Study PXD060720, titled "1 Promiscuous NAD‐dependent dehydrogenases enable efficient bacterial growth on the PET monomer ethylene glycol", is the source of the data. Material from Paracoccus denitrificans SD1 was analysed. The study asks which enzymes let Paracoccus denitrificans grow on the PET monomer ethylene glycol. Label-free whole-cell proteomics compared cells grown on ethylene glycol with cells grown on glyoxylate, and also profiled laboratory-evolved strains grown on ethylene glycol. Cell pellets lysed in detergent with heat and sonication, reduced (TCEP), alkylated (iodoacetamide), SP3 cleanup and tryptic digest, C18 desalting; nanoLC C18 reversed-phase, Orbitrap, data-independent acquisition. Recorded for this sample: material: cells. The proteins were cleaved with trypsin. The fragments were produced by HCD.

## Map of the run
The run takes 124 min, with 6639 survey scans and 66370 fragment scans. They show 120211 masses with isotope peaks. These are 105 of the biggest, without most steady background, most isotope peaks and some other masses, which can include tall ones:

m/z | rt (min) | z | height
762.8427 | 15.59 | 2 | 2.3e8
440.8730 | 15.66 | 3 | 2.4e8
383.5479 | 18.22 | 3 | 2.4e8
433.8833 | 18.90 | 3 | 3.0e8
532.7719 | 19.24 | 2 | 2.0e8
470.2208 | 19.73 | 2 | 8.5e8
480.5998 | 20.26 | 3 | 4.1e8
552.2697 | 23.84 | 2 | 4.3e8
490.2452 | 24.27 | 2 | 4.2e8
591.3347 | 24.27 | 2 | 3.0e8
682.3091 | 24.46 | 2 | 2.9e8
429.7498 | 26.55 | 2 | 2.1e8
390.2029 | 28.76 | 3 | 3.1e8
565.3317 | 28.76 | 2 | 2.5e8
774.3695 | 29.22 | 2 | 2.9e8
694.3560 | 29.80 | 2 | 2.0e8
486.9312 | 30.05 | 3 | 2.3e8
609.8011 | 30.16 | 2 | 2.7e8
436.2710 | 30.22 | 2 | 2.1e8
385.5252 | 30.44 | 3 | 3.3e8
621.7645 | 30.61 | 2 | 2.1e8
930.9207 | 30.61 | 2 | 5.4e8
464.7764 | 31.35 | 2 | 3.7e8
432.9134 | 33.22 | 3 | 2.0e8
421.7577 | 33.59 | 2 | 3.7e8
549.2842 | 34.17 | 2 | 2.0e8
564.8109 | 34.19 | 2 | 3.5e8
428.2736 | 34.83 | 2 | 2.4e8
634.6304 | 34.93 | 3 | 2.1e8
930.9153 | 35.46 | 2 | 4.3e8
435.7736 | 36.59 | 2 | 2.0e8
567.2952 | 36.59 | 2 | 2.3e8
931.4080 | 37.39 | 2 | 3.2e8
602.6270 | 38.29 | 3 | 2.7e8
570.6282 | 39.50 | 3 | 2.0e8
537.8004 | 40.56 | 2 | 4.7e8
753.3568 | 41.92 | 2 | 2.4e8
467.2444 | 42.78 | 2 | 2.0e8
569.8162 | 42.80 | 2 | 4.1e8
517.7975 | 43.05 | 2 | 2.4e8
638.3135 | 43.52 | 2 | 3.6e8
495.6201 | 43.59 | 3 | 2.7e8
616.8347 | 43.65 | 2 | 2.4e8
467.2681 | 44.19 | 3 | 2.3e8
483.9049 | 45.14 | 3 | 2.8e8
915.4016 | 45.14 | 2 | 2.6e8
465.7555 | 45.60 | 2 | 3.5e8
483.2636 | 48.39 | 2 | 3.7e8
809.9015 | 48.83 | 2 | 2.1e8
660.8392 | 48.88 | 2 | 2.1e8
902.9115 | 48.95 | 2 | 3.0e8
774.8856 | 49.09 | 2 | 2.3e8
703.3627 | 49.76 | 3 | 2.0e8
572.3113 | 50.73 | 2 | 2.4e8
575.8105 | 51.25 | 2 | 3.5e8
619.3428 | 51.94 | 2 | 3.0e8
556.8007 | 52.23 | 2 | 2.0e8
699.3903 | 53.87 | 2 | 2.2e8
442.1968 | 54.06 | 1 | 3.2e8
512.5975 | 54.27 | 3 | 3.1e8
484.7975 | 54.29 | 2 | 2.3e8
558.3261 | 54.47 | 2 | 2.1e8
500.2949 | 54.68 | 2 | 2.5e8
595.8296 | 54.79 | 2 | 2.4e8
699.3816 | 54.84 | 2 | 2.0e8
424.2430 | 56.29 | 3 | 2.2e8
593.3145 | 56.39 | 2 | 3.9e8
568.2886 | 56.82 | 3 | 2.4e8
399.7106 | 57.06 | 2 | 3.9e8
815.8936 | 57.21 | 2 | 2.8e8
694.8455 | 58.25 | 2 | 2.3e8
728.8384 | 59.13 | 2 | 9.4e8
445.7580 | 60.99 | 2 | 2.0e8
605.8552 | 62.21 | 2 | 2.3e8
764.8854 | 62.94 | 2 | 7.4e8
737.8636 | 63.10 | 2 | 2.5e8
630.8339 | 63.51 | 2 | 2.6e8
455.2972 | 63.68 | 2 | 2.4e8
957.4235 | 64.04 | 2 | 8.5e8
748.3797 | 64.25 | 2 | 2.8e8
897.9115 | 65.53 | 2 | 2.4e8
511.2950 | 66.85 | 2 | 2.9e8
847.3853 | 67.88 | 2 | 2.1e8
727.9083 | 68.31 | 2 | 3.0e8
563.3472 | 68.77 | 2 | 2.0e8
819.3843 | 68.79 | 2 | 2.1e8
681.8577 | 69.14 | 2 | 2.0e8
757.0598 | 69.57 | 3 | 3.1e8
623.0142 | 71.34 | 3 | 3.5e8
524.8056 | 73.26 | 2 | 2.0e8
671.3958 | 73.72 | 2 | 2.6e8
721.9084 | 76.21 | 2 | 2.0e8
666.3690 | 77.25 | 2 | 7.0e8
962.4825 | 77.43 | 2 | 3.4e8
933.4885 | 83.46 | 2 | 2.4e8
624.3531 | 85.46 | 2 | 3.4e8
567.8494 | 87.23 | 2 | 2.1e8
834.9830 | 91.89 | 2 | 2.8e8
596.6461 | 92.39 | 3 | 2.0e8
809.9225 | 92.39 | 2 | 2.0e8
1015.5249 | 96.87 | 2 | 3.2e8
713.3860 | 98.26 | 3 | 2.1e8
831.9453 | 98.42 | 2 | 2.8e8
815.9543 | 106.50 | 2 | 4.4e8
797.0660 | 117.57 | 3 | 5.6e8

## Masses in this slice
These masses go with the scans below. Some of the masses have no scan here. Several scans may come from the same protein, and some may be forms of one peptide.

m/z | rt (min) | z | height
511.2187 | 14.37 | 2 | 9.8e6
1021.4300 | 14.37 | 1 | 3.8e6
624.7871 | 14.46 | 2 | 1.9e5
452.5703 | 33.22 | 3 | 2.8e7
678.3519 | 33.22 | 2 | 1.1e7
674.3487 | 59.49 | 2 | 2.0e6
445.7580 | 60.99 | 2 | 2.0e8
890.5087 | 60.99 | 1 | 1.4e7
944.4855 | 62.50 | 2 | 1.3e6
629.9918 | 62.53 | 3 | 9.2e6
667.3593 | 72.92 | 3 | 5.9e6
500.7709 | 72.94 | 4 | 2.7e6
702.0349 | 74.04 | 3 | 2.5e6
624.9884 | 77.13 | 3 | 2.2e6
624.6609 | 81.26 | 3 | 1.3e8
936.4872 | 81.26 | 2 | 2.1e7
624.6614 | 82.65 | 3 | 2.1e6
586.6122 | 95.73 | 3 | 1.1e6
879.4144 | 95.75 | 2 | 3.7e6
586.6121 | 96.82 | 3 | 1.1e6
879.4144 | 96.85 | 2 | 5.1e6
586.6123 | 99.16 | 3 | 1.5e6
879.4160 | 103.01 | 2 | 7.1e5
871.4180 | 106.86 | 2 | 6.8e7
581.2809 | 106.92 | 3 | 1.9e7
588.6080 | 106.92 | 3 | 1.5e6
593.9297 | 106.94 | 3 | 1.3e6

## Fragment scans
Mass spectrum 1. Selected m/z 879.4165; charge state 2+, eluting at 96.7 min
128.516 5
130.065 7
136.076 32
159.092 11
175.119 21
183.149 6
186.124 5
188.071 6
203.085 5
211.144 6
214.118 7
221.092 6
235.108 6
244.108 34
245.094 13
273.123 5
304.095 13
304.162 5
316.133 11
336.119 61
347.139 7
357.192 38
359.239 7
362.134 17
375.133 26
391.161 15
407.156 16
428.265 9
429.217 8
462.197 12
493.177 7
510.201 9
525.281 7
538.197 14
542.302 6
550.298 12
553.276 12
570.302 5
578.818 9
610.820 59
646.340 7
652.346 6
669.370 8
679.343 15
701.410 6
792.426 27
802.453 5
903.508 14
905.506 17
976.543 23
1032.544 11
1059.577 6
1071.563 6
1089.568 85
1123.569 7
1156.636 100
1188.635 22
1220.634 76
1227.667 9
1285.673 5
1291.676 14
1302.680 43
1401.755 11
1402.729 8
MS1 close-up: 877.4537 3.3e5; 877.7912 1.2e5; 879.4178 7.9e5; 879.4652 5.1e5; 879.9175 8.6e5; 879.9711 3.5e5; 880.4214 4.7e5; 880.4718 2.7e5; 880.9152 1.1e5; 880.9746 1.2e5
Possible identities: {"YGDMAPM(ox)AIIEFVER": "secure, 99%"}
Assigned peaks:
136.076 imm(Y)
175.119 y1
221.092 b2
304.095 int(GDM)
304.162 y2
316.133 int(APM(ox))
336.119 b3
375.133 int(GDMA)
429.217 int(PM(ox)AI)
510.201 a5
538.197 b5
542.302 int(PM(ox)AII)
550.298 y4
578.818 y10-64^2+
610.820 y10^2+
646.340 y11^2+
679.343 y5
792.426 y6
905.506 y7
976.543 y8
1059.577 y9-64
1156.636 y10-64
1220.634 y10
1227.667 y11-64
1291.676 y11

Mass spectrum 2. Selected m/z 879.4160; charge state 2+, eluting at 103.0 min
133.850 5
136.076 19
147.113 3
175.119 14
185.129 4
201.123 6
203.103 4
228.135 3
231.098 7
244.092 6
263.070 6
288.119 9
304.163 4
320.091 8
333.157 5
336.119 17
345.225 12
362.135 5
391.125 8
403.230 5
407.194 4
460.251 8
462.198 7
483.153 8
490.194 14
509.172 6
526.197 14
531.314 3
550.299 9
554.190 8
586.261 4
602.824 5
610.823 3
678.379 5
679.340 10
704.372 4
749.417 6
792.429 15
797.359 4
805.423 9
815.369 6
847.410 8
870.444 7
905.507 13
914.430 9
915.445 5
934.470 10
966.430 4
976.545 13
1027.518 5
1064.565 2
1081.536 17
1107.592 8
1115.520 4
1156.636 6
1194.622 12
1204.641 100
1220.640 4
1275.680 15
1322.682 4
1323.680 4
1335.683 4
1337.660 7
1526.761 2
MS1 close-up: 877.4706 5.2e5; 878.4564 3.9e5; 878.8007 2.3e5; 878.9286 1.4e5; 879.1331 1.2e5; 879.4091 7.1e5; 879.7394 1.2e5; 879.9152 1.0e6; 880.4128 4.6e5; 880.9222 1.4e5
Same precursor as scan 1, but 6 min later. A modification may sit on another residue here, which would move the fragments between the two sites. Shared peaks include that scan's b3, y1, y2, y4, y5, y6, y7 and y8.
Possible identities: {"YGDM(ox)APMAIIEFVER": "secure, 99%"}
Assigned peaks:
136.076 imm(Y)
175.119 y1
185.129 int(AI)
263.070 int(DM(ox))
304.163 y2
320.091 int(GDM(ox))
336.119 b3
403.230 y3
483.153 b4
490.194 b5-64
526.197 a5
550.299 y4
554.190 b5
602.824 y10^2+
679.340 y5
792.429 y6
905.507 y7
976.545 y8
1107.592 y9
1204.641 y10
1275.680 y11

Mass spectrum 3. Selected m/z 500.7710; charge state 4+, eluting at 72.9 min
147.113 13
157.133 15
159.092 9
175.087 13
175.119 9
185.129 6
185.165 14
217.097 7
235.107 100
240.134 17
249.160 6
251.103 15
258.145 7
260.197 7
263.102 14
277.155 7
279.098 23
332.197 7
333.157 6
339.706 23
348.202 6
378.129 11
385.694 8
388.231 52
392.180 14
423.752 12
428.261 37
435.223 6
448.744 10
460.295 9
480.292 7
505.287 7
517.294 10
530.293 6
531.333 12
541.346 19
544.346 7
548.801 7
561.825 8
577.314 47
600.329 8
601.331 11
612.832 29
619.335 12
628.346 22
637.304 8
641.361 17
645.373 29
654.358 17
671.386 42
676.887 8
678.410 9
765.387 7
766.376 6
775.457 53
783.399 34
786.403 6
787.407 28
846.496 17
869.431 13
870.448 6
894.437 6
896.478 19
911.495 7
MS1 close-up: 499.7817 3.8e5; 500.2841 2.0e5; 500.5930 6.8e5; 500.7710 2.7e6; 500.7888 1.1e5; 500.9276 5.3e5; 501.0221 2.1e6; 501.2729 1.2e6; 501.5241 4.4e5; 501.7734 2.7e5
Possible identities: {"KALFANMAGSLIEHEQIK": "secure, 99%"}
Assigned peaks:
147.113 y1
240.134 int(GSL-18)
258.145 int(GSL)
260.197 y2
332.197 int(ALF)
333.157 int(FAN)
448.744 y7^2+
460.295 b4
505.287 y8^2+
517.294 y4
531.333 b5
548.801 y9^2+
577.314 y10^2+
600.329 b12-18^2+
612.832 y11^2+
628.346 b6-17
645.373 b6
654.358 y5
765.387 y6-18
766.376 y6-17
783.399 y6
896.478 y7

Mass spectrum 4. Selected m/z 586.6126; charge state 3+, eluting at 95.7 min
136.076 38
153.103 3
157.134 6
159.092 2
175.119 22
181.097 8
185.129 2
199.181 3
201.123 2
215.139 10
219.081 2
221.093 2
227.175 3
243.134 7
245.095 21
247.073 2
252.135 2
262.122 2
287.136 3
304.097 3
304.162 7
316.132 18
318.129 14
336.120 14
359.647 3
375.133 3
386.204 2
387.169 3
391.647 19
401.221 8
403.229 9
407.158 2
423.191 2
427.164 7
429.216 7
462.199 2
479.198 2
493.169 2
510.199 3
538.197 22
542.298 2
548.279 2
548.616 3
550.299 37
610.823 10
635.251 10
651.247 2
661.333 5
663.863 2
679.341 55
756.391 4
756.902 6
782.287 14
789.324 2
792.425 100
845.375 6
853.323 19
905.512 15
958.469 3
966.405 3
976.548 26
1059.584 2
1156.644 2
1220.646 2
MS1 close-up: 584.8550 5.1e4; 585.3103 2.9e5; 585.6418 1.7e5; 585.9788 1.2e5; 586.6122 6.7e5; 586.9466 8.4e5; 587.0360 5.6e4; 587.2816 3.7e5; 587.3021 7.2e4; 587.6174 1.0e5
The same neutral mass as scan 2, in a different charge state, but 7 min earlier. A modification may sit on another residue here, which would move the fragments between the two sites. Recurring here: scan 2's y1, y2, y3, y4, y5, y6, y7 and y8.
Possible identities: {"YGDMAPM(ox)AIIEFVER": "secure, 99%"}
Assigned peaks:
136.076 imm(Y)
157.134 int(AI-28)
175.119 y1
185.129 int(AI)
199.181 int(II-28)
215.139 int(IE-28)
219.081 int(M(ox)A)
221.093 b2
227.175 int(II)
243.134 int(IE)
245.095 int(PM(ox))
247.073 int(DM)
287.136 y2-17
304.097 int(GDM)
304.162 y2
316.132 int(APM(ox))
336.120 b3
375.133 int(GDMA)
386.204 y3-17
387.169 int(APM(ox)A)
403.229 y3
429.216 int(PM(ox)AI)
510.199 a5
538.197 b5
542.298 int(PM(ox)AII)
550.299 y4
610.823 y10^2+
635.251 b6
661.333 y5-18
679.341 y5
782.287 b7
789.324 b8-64
792.425 y6
853.323 b8
905.512 y7
966.405 b9
976.548 y8
1059.584 y9-64
1156.644 y10-64
1220.646 y10

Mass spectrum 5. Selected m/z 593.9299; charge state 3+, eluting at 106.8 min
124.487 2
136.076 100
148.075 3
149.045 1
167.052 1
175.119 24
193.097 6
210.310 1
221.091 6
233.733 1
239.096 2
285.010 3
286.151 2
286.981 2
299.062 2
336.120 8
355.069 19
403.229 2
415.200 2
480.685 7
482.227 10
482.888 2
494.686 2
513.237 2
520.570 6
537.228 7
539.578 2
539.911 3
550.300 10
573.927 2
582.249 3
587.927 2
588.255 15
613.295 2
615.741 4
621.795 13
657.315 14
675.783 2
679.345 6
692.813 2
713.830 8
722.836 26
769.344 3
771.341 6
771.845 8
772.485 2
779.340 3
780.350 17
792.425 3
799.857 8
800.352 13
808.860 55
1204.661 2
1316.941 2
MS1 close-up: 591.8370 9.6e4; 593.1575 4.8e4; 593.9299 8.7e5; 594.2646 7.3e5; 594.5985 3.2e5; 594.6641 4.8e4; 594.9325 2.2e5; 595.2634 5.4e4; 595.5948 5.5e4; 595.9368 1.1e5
Possible identities: not identified

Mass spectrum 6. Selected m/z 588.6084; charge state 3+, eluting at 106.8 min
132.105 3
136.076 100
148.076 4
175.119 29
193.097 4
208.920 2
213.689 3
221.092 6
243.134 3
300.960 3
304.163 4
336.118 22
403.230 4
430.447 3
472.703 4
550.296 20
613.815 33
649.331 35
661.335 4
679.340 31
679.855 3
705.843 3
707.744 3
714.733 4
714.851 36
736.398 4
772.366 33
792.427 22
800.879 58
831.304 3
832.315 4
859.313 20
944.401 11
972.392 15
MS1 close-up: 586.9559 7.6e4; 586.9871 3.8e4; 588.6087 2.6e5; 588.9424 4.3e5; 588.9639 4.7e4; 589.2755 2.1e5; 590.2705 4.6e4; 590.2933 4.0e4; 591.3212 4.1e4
Possible identities: unidentified

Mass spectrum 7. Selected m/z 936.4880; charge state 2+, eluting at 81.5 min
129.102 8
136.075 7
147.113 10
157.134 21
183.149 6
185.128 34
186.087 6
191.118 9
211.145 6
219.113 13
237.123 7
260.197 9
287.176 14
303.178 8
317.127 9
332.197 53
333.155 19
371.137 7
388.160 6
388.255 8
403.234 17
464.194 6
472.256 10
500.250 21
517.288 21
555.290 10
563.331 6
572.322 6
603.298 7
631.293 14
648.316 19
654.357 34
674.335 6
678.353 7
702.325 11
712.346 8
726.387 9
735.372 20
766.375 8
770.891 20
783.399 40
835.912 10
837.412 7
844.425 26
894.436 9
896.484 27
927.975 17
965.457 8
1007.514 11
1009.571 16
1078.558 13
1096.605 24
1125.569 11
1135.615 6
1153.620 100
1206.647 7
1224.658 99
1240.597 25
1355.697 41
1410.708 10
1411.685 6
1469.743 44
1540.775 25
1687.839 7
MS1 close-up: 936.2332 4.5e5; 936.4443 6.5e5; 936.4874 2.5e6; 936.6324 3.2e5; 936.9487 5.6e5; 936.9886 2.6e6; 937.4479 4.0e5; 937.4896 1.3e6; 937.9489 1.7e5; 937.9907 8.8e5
Relative to scan 3, the neutral mass is about 128.09 Da lighter. Recurring here: scan 3's y1, y2, y5, y6 and y7. Shifted by that mass: scan 3's b4 to 332.197 (b3 here), b5 to 403.234 (b4 here).
Possible identities: {"ALFANMAGSLIEHEQIK": "secure, 99%"}
Assigned peaks:
129.102 y1-18
147.113 y1
157.134 a2
185.128 b2
186.087 int(AN)
191.118 int(FA-28)
219.113 int(FA)
260.197 y2
317.127 int(ANM)
332.197 b3
333.155 int(FAN)
388.255 y3
403.234 b4
464.194 int(FANM)
500.250 b5-17
631.293 b6-17
648.316 b6
654.357 y5
702.325 b7-17
735.372 y13^2+
766.375 y6-17
770.891 y14^2+
783.399 y6
835.912 y15-17^2+
844.425 y15^2+
896.484 y7
927.975 precursor-17^2+
1009.571 y8
1096.605 y9
1135.615 y10-18
1153.620 y10
1206.647 y11-18
1224.658 y11
1469.743 y13
1540.775 y14
1687.839 y15

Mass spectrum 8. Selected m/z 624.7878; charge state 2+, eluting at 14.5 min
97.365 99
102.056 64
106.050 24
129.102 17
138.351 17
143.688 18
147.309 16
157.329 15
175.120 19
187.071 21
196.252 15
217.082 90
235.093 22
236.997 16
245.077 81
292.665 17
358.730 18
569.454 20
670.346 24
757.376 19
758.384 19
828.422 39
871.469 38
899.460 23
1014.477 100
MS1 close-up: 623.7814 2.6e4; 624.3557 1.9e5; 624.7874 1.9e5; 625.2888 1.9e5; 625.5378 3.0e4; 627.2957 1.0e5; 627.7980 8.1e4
Possible identities: {"ARLEAESAADES": "secure, 99%"}
Assigned peaks:
102.056 imm(E)
106.050 y1
187.071 int(AD)
217.082 y2-18
235.093 y2
245.077 int(DE)
670.346 b6
757.376 b7
828.422 b8
871.469 a9
899.460 b9
1014.477 b10

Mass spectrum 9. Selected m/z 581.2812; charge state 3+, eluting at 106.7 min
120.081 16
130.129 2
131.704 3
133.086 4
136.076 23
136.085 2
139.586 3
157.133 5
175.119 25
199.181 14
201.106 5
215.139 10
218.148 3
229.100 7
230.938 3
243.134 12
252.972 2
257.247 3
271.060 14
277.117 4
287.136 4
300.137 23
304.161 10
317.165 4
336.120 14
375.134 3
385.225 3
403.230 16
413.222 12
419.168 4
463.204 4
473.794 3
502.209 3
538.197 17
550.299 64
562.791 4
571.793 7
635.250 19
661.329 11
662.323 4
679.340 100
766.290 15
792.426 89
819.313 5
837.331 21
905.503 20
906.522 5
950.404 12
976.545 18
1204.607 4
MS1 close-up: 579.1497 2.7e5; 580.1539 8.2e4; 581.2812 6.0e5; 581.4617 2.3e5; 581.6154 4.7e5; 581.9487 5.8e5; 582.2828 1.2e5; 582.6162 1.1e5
Against scan 4, this peptide measures about 15.99 Da lighter. Recurring here: that scan's y1, y2, y3, y4, y5, y6, y7 and y8. Moved by the same mass: scan 4's b7 to 766.290, b8 to 837.331, b9 to 950.404.
Possible identities: {"YGDMAPMAIIEFVER": "secure, 99%"}
Assigned peaks:
120.081 imm(F)
136.076 imm(Y)
175.119 y1
201.106 int(PM-28)
215.139 int(IE-28)
229.100 int(PM)
243.134 int(IE)
277.117 int(EF)
287.136 y2-17
300.137 int(MAP)
304.161 y2
336.120 b3
375.134 int(GDMA)
403.230 y3
413.222 int(PMAI)
538.197 b5
550.299 y4
635.250 b6
661.329 y5-18
679.340 y5
766.290 b7
792.426 y6
819.313 b8-18
837.331 b8
905.503 y7
950.404 b9
976.545 y8

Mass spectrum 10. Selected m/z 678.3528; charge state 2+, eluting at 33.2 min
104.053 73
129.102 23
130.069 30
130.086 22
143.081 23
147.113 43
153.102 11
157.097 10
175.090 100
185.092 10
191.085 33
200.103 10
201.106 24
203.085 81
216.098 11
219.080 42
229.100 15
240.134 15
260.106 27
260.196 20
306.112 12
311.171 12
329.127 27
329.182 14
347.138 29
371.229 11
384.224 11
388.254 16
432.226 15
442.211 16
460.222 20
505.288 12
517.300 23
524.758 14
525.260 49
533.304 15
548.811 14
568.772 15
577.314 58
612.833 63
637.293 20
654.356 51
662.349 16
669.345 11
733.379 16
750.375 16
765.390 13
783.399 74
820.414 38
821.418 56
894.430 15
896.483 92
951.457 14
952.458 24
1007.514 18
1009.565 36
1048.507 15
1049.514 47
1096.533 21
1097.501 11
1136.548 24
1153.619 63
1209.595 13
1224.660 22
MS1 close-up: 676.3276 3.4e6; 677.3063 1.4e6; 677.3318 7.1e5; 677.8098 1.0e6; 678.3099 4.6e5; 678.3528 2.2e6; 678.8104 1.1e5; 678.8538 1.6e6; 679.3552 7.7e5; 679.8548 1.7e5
Compared with scan 7, the neutral mass is about 516.27 Da lighter. Recurring here: scan 7's y2, y3, y5, y6, y7, y8, y10 and y11.
Possible identities: {"MAGSLIEHEQIK": "secure, 99%"}
Assigned peaks:
104.053 imm(M)
129.102 y1-18
130.086 y1-17
147.113 y1
175.090 a2
203.085 b2
216.098 int(AGS)
260.106 b3
260.196 y2
329.127 b4-18
329.182 int(AGSL)
347.138 b4
371.229 y3-17
388.254 y3
432.226 a5
442.211 b5-18
460.222 b5
505.288 y8^2+
517.300 y4
577.314 y10^2+
612.833 y11^2+
654.356 y5
669.345 precursor-18^2+
765.390 y6-18
783.399 y6
896.483 y7
1009.565 y8
1153.619 y10
1209.595 b11
1224.660 y11

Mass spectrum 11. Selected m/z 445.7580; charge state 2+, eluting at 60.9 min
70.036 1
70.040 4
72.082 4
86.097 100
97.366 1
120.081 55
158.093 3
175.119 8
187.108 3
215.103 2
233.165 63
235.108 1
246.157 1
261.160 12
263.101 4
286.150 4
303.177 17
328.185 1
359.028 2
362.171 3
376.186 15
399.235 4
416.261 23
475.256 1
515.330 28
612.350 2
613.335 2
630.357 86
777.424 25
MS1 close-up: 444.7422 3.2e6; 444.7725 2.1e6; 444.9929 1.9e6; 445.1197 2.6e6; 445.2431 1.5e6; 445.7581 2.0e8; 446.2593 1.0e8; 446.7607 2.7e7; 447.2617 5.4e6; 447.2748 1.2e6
Possible identities: {"LFDVLGAR": "secure, 99%"}
Assigned peaks:
72.082 imm(V)
86.097 imm(L/I)
120.081 imm(F)
158.093 y1-17
175.119 y1
187.108 int(DV-28)
215.103 int(DV)
233.165 a2
235.108 int(FD-28)
246.157 y2
261.160 b2
263.101 int(FD)
286.150 y3-17
303.177 y3
328.185 int(DVL)
362.171 int(FDV)
376.186 b3
399.235 y4-17
416.261 y4
475.256 b4
515.330 y5
612.350 y6-18
613.335 y6-17
630.357 y6
777.424 y7

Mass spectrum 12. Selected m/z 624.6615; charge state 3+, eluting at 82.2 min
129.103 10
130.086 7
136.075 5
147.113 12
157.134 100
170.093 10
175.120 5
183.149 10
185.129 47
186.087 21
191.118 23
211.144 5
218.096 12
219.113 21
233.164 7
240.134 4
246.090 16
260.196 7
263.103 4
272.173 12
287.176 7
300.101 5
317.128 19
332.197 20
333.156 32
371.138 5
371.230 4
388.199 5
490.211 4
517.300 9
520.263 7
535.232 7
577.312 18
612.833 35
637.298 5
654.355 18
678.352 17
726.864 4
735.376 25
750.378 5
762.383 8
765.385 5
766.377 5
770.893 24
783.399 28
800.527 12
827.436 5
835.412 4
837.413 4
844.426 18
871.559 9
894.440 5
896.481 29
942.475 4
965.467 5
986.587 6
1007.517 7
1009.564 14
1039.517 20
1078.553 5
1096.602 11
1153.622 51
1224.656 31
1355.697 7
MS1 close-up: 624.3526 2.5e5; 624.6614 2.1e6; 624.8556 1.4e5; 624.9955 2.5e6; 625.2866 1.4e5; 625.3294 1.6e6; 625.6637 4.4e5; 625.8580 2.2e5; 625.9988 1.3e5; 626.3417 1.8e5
The same neutral mass as scan 7, at another charge. Recurring here: that scan's y7, y8, y9, y10, y11, y13^2+, y14^2+ and y15^2+.
Possible identities: {"ALFANMAGSLIEHEQIK": "secure, 99%"}
Assigned peaks:
129.103 y1-18
130.086 y1-17
147.113 y1
157.134 a2
185.129 b2
186.087 int(AN)
191.118 int(FA-28)
218.096 int(NM-28)
219.113 int(FA)
246.090 int(NM)
260.196 y2
317.128 int(ANM)
332.197 b3
333.156 int(FAN)
371.230 y3-17
517.300 y4
577.312 y10^2+
612.833 y11^2+
654.355 y5
726.864 y13-17^2+
735.376 y13^2+
762.383 y14-17^2+
765.385 y6-18
766.377 y6-17
770.893 y14^2+
783.399 y6
835.412 y15-18^2+
844.426 y15^2+
896.481 y7
1009.564 y8
1096.602 y9
1153.622 y10
1224.656 y11

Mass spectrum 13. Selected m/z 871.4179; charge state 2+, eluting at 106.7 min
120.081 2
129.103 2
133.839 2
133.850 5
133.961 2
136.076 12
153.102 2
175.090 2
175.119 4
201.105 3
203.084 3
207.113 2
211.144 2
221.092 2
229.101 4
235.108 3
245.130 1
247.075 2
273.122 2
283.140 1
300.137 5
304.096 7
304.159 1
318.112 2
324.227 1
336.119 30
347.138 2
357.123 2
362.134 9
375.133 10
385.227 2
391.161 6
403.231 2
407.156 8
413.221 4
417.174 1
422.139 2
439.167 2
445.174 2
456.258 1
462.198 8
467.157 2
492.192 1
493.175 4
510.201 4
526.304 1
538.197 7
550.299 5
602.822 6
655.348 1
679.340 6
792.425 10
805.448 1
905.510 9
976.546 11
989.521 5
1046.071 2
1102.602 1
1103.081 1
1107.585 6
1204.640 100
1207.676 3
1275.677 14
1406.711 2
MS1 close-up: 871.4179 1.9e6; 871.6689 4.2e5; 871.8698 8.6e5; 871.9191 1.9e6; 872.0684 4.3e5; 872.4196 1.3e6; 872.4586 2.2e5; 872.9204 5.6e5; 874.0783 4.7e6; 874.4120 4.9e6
Same neutral mass as scan 9, in a different charge state and at about the same time. The peaks in common include that scan's y1, y2, y3, y4, y5, y6, y7 and y8.
Possible identities: {"YGDMAPMAIIEFVER": "secure, 99%"}
Assigned peaks:
120.081 imm(F)
136.076 imm(Y)
175.119 y1
201.105 int(PM-28)
203.084 b2-18
221.092 b2
229.101 int(PM)
247.075 int(DM)
300.137 int(MAP)
304.096 int(GDM)
304.159 y2
318.112 b3-18
336.119 b3
375.133 int(GDMA)
403.231 y3
413.221 int(PMAI)
439.167 a4
467.157 b4
510.201 a5
526.304 int(PMAII)
538.197 b5
550.299 y4
602.822 y10^2+
655.348 int(PMAIIE)
679.340 y5
792.425 y6
905.510 y7
976.546 y8
1107.585 y9
1204.640 y10
1275.677 y11
1406.711 y12

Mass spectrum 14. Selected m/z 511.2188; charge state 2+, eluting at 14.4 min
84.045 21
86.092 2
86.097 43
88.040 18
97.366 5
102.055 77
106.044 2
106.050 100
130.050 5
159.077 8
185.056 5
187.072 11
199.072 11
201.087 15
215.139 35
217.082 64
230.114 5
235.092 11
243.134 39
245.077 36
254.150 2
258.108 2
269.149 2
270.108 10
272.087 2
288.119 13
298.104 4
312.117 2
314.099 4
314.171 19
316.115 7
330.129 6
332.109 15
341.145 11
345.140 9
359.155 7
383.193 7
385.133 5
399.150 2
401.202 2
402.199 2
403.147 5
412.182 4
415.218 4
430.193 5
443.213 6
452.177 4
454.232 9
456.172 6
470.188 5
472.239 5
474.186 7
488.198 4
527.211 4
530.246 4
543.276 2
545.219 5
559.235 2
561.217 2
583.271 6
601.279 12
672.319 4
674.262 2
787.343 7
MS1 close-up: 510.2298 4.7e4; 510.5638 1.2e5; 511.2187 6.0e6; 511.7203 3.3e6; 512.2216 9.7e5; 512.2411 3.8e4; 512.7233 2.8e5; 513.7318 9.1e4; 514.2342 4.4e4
Compared with scan 8, the neutral mass is about 227.14 Da lighter. The peaks in common include that scan's y1 and y2. Shifted by that mass: that scan's b6 to 443.213 (b4 here), b7 to 530.246 (b5 here), b8 to 601.279 (b6 here), b9 to 672.319 (b7 here), b10 to 787.343 (b8 here).
Possible identities: {"LEAESAADES": "secure, 99%"}
Assigned peaks:
84.045 imm(E-18)
86.097 imm(L/I)
88.040 y1-18
102.055 imm(E)
106.050 y1
159.077 int(SA)
187.072 int(AD)
201.087 int(EA)
215.139 a2
217.082 y2-18
230.114 int(SAA)
235.092 y2
243.134 b2
245.077 int(DE)
258.108 int(AAD)
270.108 int(AES-18)
288.119 int(AES)
298.104 int(ADE-18)
312.117 int(EAE-18)
314.171 b3
316.115 int(ADE)
330.129 int(EAE)
332.109 y3-18
345.140 int(SAAD)
359.155 int(AESA)
403.147 y4-18
415.218 a4
443.213 b4
474.186 y5-18
530.246 b5
561.217 y6-18
583.271 b6-18
601.279 b6
672.319 b7
787.343 b8

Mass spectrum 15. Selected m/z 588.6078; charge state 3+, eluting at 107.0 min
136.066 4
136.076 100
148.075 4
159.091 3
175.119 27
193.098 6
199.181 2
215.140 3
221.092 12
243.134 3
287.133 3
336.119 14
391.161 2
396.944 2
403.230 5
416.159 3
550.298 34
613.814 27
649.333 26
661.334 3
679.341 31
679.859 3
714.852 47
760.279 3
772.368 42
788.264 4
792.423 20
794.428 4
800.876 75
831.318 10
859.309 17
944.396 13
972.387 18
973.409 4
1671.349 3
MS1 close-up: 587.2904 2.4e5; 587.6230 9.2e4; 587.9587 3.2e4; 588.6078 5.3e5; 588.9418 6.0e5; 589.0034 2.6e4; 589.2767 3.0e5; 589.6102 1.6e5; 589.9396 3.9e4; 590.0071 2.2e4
Possible identities: unknown

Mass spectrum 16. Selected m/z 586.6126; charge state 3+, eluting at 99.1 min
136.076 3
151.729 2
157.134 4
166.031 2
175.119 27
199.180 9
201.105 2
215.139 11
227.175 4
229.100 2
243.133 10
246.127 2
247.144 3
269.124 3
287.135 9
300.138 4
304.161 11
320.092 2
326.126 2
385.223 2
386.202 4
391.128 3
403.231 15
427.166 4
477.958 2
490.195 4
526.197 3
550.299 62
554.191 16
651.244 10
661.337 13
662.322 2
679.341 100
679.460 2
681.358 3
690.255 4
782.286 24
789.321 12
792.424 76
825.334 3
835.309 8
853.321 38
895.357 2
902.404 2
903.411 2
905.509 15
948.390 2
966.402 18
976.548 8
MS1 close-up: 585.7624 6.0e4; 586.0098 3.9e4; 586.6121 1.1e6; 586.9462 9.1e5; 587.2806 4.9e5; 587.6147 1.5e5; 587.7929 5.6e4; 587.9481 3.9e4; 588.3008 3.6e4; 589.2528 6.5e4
The same precursor as scan 4, but 3 min later. A modification may sit on another residue here, which would move the fragments between the two sites. Shared peaks include that scan's y1, y2, y3, y4, y5, y6, y7 and y8.
Possible identities: {"YGDM(ox)APMAIIEFVER": "secure, 99%"}
Assigned peaks:
136.076 imm(Y)
175.119 y1
199.180 int(II-28)
201.105 int(PM-28)
215.139 int(IE-28)
227.175 int(II)
229.100 int(PM)
243.133 int(IE)
247.144 int(FV)
287.135 y2-17
300.138 int(APM)
304.161 y2
320.092 int(GDM(ox))
385.223 y3-18
386.202 y3-17
391.128 int(GDM(ox)A)
403.231 y3
490.195 b5-64
526.197 a5
550.299 y4
554.191 b5
651.244 b6
679.341 y5
782.286 b7
789.321 b8-64
792.424 y6
835.309 b8-18
853.321 b8
902.404 b9-64
903.411 b9-64 isotope
905.509 y7
948.390 b9-18
966.402 b9
976.548 y8

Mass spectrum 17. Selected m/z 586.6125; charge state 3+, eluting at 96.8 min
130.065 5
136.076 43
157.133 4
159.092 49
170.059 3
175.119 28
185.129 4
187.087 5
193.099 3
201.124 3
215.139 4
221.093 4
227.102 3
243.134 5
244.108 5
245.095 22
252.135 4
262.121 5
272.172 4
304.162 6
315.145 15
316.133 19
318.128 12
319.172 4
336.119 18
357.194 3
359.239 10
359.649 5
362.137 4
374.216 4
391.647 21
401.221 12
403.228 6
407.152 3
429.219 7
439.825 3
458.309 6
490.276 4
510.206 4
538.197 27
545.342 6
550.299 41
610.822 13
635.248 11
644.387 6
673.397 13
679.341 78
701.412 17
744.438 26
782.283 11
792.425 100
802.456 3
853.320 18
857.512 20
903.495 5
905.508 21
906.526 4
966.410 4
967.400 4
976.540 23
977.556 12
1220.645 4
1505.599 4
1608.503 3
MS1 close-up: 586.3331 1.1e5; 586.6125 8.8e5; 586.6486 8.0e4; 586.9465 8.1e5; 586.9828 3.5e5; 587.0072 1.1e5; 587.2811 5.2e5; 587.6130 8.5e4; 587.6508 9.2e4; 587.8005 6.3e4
The same precursor as scan 4. The peaks in common include that scan's y3, y4, y5, y6, y7, y8, y10 and y10^2+.
Possible identities: {"YGDMAPM(ox)AIIEFVER": "secure, 99%"}
Assigned peaks:
136.076 imm(Y)
157.133 int(AI-28)
175.119 y1
185.129 int(AI)
193.099 a2
215.139 int(IE-28)
221.093 b2
243.134 int(IE)
245.095 int(PM(ox))
304.162 y2
316.133 int(APM(ox))
336.119 b3
403.228 y3
429.219 int(PM(ox)AI)
510.206 a5
538.197 b5
550.299 y4
610.822 y10^2+
635.248 b6
679.341 y5
782.283 b7
792.425 y6
853.320 b8
905.508 y7
966.410 b9
976.540 y8
1220.645 y10
Another precursor seems to contribute: AGWLAQLLGSR, charge 2, m/z 586.33; its peaks: b3 315.145, y3 319.172, y5 545.342, y6 673.397, y7 744.438

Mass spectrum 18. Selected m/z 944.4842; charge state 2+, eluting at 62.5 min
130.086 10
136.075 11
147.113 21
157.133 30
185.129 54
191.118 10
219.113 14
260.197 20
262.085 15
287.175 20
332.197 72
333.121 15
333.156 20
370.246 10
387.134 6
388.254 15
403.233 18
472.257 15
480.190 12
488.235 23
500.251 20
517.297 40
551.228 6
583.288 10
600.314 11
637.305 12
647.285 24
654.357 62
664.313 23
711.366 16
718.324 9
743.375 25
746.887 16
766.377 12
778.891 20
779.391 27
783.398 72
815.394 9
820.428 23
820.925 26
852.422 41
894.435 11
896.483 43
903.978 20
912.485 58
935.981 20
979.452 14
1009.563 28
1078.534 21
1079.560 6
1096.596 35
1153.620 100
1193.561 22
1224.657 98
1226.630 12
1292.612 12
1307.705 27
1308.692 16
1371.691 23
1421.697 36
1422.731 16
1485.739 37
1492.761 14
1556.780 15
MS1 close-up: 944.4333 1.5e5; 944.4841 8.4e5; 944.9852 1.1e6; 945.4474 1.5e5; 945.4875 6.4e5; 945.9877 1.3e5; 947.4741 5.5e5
Relative to scan 12, this peptide measures about 15.99 Da heavier. Shared peaks include scan 12's y4, y5, y6, y7, y8, y9, y10 and y11. Shifted by that mass, divided by the ion's charge: scan 12's y13^2+ to 743.375, y14^2+ to 778.891, y15^2+ to 852.422.
Possible identities: {"ALFANM(ox)AGSLIEHEQIK": "secure, 99%"}
Assigned peaks:
130.086 y1-17
147.113 y1
157.133 a2
185.129 b2
191.118 int(FA-28)
219.113 int(FA)
260.197 y2
262.085 int(NM(ox))
332.197 b3
333.121 int(ANM(ox))
333.156 int(FAN)
370.246 y3-18
388.254 y3
403.233 b4
480.190 int(FANM(ox))
500.251 b5-17
517.297 y4
600.314 b6-64
647.285 b6-17
654.357 y5
664.313 b6
718.324 b7-17
743.375 y13^2+
746.887 y14-64^2+
766.377 y6-17
778.891 y14^2+
779.391 y14^2+ isotope
783.398 y6
820.428 y15-64^2+
820.925 y15-64^2+ isotope
852.422 y15^2+
896.483 y7
912.485 precursor-64^2+
935.981 precursor-17^2+
1009.563 y8
1079.560 y9-17
1096.596 y9
1153.620 y10
1224.657 y11
1485.739 y13
1556.780 y14

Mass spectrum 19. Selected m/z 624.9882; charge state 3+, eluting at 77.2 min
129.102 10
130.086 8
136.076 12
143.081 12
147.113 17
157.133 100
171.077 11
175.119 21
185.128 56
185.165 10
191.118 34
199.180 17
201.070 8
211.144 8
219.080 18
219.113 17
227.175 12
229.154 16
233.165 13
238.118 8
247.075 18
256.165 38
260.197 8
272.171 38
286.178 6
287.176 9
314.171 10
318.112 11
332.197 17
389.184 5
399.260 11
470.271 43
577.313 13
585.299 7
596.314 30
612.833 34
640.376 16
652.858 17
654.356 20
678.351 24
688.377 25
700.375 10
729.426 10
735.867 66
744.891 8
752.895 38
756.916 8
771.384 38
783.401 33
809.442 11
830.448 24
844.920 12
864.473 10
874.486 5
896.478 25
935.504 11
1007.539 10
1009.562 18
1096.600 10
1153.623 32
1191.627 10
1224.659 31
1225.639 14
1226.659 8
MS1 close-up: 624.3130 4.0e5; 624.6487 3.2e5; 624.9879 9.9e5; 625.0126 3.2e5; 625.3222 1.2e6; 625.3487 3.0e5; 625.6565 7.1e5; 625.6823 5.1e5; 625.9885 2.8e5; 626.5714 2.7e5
Against scan 12, this peptide measures about 0.98 Da heavier. Recurring here: that scan's y6, y7, y8, y9, y10, y10^2+, y11 and y11^2+. Shifted by that mass, divided by the ion's charge: scan 12's y13^2+ to 735.867, y14^2+ to 771.384, y15^2+ to 844.920.
Possible identities: {"ALFAN(deam)MAGSLIEHEQIK": "secure, 99%"}
Assigned peaks:
129.102 y1-18
130.086 y1-17
147.113 y1
157.133 a2
185.128 b2
191.118 int(FA-28)
199.180 int(LI-28)
219.080 int(N(deam)M-28)
219.113 int(FA)
227.175 int(LI)
247.075 int(N(deam)M)
260.197 y2
318.112 int(AN(deam)M)
332.197 b3
577.313 y10^2+
612.833 y11^2+
654.356 y5
678.351 y12^2+
735.867 y13^2+
771.384 y14^2+
783.401 y6
844.920 y15^2+
896.478 y7
1009.562 y8
1096.600 y9
1153.623 y10
1224.659 y11

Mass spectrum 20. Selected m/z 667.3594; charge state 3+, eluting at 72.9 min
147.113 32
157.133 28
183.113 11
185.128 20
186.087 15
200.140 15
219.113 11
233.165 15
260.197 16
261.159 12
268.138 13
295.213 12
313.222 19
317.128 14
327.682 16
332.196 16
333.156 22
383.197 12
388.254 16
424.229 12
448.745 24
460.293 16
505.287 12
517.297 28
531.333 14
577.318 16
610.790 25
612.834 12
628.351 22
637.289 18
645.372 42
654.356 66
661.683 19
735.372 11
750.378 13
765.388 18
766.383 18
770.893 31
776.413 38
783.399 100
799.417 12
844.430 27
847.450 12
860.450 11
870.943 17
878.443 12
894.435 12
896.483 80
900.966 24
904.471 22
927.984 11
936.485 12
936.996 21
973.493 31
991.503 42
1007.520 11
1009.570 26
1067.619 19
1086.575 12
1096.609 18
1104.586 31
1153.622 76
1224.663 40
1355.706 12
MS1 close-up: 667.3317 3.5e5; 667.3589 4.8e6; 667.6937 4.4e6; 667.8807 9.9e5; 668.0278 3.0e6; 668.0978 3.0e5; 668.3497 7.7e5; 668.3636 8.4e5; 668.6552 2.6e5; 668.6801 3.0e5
Same neutral mass as scan 3, in a different charge state and at about the same time. The peaks in common include scan 3's y4, y5, y6, y7, y7^2+, y8^2+, y10^2+ and y11^2+.
Possible identities: {"KALFANMAGSLIEHEQIK": "secure, 99%"}
Assigned peaks:
147.113 y1
157.133 int(AL-28)
183.113 b2-17
185.128 int(AL)
186.087 int(AN)
200.140 b2
219.113 int(FA)
233.165 int(LF-28)
260.197 y2
261.159 int(LF)
295.213 b3-18
313.222 b3
317.128 int(ANM)
327.682 y5^2+
332.196 int(ALF)
333.156 int(FAN)
383.197 y6-18^2+
388.254 y3
424.229 b8^2+
448.745 y7^2+
460.293 b4
505.287 y8^2+
517.297 y4
531.333 b5
577.318 y10^2+
612.834 y11^2+
628.351 b6-17
645.372 b6
654.356 y5
661.683 precursor-17^3+
735.372 y13^2+
765.388 y6-18
766.383 y6-17
770.893 y14^2+
776.413 b7
783.399 y6
844.430 y15^2+
847.450 b8
870.943 b16^2+
896.483 y7
900.966 y16^2+
904.471 b9
927.984 y17-17^2+
936.485 y17^2+
973.493 b10-18
991.503 b10
1009.570 y8
1086.575 b11-18
1096.609 y9
1104.586 b11
1153.622 y10
1224.663 y11
1355.706 y12

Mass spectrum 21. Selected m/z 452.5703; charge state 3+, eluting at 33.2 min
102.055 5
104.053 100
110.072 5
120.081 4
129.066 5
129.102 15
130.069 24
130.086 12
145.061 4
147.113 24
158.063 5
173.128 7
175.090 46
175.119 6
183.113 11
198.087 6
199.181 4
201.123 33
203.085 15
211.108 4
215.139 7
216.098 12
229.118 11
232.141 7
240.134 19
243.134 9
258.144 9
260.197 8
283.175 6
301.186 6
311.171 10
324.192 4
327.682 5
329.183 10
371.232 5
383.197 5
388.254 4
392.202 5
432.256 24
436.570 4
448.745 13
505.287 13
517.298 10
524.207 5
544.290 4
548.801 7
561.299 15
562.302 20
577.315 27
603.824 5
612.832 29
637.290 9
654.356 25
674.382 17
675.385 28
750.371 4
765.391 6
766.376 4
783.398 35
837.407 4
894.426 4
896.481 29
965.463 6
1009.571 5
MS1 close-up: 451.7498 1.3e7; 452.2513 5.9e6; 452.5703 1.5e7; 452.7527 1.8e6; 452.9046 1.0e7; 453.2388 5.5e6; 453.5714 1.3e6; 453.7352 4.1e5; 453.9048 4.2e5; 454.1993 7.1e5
Same neutral mass as scan 10, at another charge and at about the same time. Recurring here: scan 10's y4, y5, y6, y7, y8, y8^2+, y10^2+ and y11^2+.
Possible identities: {"MAGSLIEHEQIK": "secure, 99%"}
Assigned peaks:
102.055 imm(E)
104.053 imm(M)
110.072 imm(H)
129.066 int(AG)
129.102 y1-18
130.086 y1-17
145.061 int(GS)
147.113 y1
173.128 int(SL-28)
175.090 a2
183.113 int(SL-18)
198.087 int(AGS-18)
201.123 int(SL)
203.085 b2
215.139 int(IE-28)
216.098 int(AGS)
240.134 int(GSL-18)
243.134 int(IE)
258.144 int(GSL)
260.197 y2
327.682 y5^2+
329.183 int(AGSL)
371.232 y3-17
383.197 y6-18^2+
388.254 y3
392.202 y6^2+
448.745 y7^2+
505.287 y8^2+
517.298 y4
524.207 int(EHEQ)
548.801 y9^2+
577.315 y10^2+
603.824 y11-18^2+
612.832 y11^2+
654.356 y5
765.391 y6-18
766.376 y6-17
783.398 y6
896.481 y7
1009.571 y8

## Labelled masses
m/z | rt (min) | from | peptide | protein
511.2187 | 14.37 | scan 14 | LEAESAADES | rplQ
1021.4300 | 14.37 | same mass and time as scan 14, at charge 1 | LEAESAADES | rplQ
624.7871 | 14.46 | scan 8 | ARLEAESAADES | rplQ
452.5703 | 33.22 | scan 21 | MAGSLIEHEQIK | rplQ
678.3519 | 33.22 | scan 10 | MAGSLIEHEQIK | rplQ
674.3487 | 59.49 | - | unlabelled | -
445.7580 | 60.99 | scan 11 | LFDVLGAR | rplQ
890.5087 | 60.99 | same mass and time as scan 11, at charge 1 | LFDVLGAR | rplQ
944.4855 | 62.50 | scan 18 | ALFANM(ox)AGSLIEHEQIK | rplQ
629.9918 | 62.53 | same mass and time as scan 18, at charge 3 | ALFANM(ox)AGSLIEHEQIK | rplQ
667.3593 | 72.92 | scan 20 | KALFANMAGSLIEHEQIK | rplQ
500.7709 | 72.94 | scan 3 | KALFANMAGSLIEHEQIK | rplQ
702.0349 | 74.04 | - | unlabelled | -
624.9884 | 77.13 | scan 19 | ALFAN(deam)MAGSLIEHEQIK | rplQ
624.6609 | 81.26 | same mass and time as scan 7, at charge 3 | ALFANMAGSLIEHEQIK | rplQ
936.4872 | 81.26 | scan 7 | ALFANMAGSLIEHEQIK | rplQ
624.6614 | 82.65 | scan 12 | ALFANMAGSLIEHEQIK | rplQ
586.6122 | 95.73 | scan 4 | YGDMAPM(ox)AIIEFVER | rplQ
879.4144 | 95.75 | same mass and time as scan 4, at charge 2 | YGDMAPM(ox)AIIEFVER | rplQ
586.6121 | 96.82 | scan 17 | YGDMAPM(ox)AIIEFVER | rplQ
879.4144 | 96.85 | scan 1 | YGDMAPM(ox)AIIEFVER | rplQ
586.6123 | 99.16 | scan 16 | YGDM(ox)APMAIIEFVER | rplQ
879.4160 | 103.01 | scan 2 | YGDM(ox)APMAIIEFVER | rplQ
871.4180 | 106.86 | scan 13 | YGDMAPMAIIEFVER | rplQ
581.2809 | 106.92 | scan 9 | YGDMAPMAIIEFVER | rplQ
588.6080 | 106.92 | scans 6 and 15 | unlabelled | -
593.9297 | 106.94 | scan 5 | unlabelled | -

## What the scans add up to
- Scans 1, 2, 3, 4, 7, 8, 9, 10, 11, 12, 13, 14, 16, 17, 18, 19, 20 and 21: 7 peptides of Large ribosomal subunit protein bL17 (rplQ, A1B053). These scans cover residues 18-35, 79-86, 104-118 and 129-140 of its 140 residues.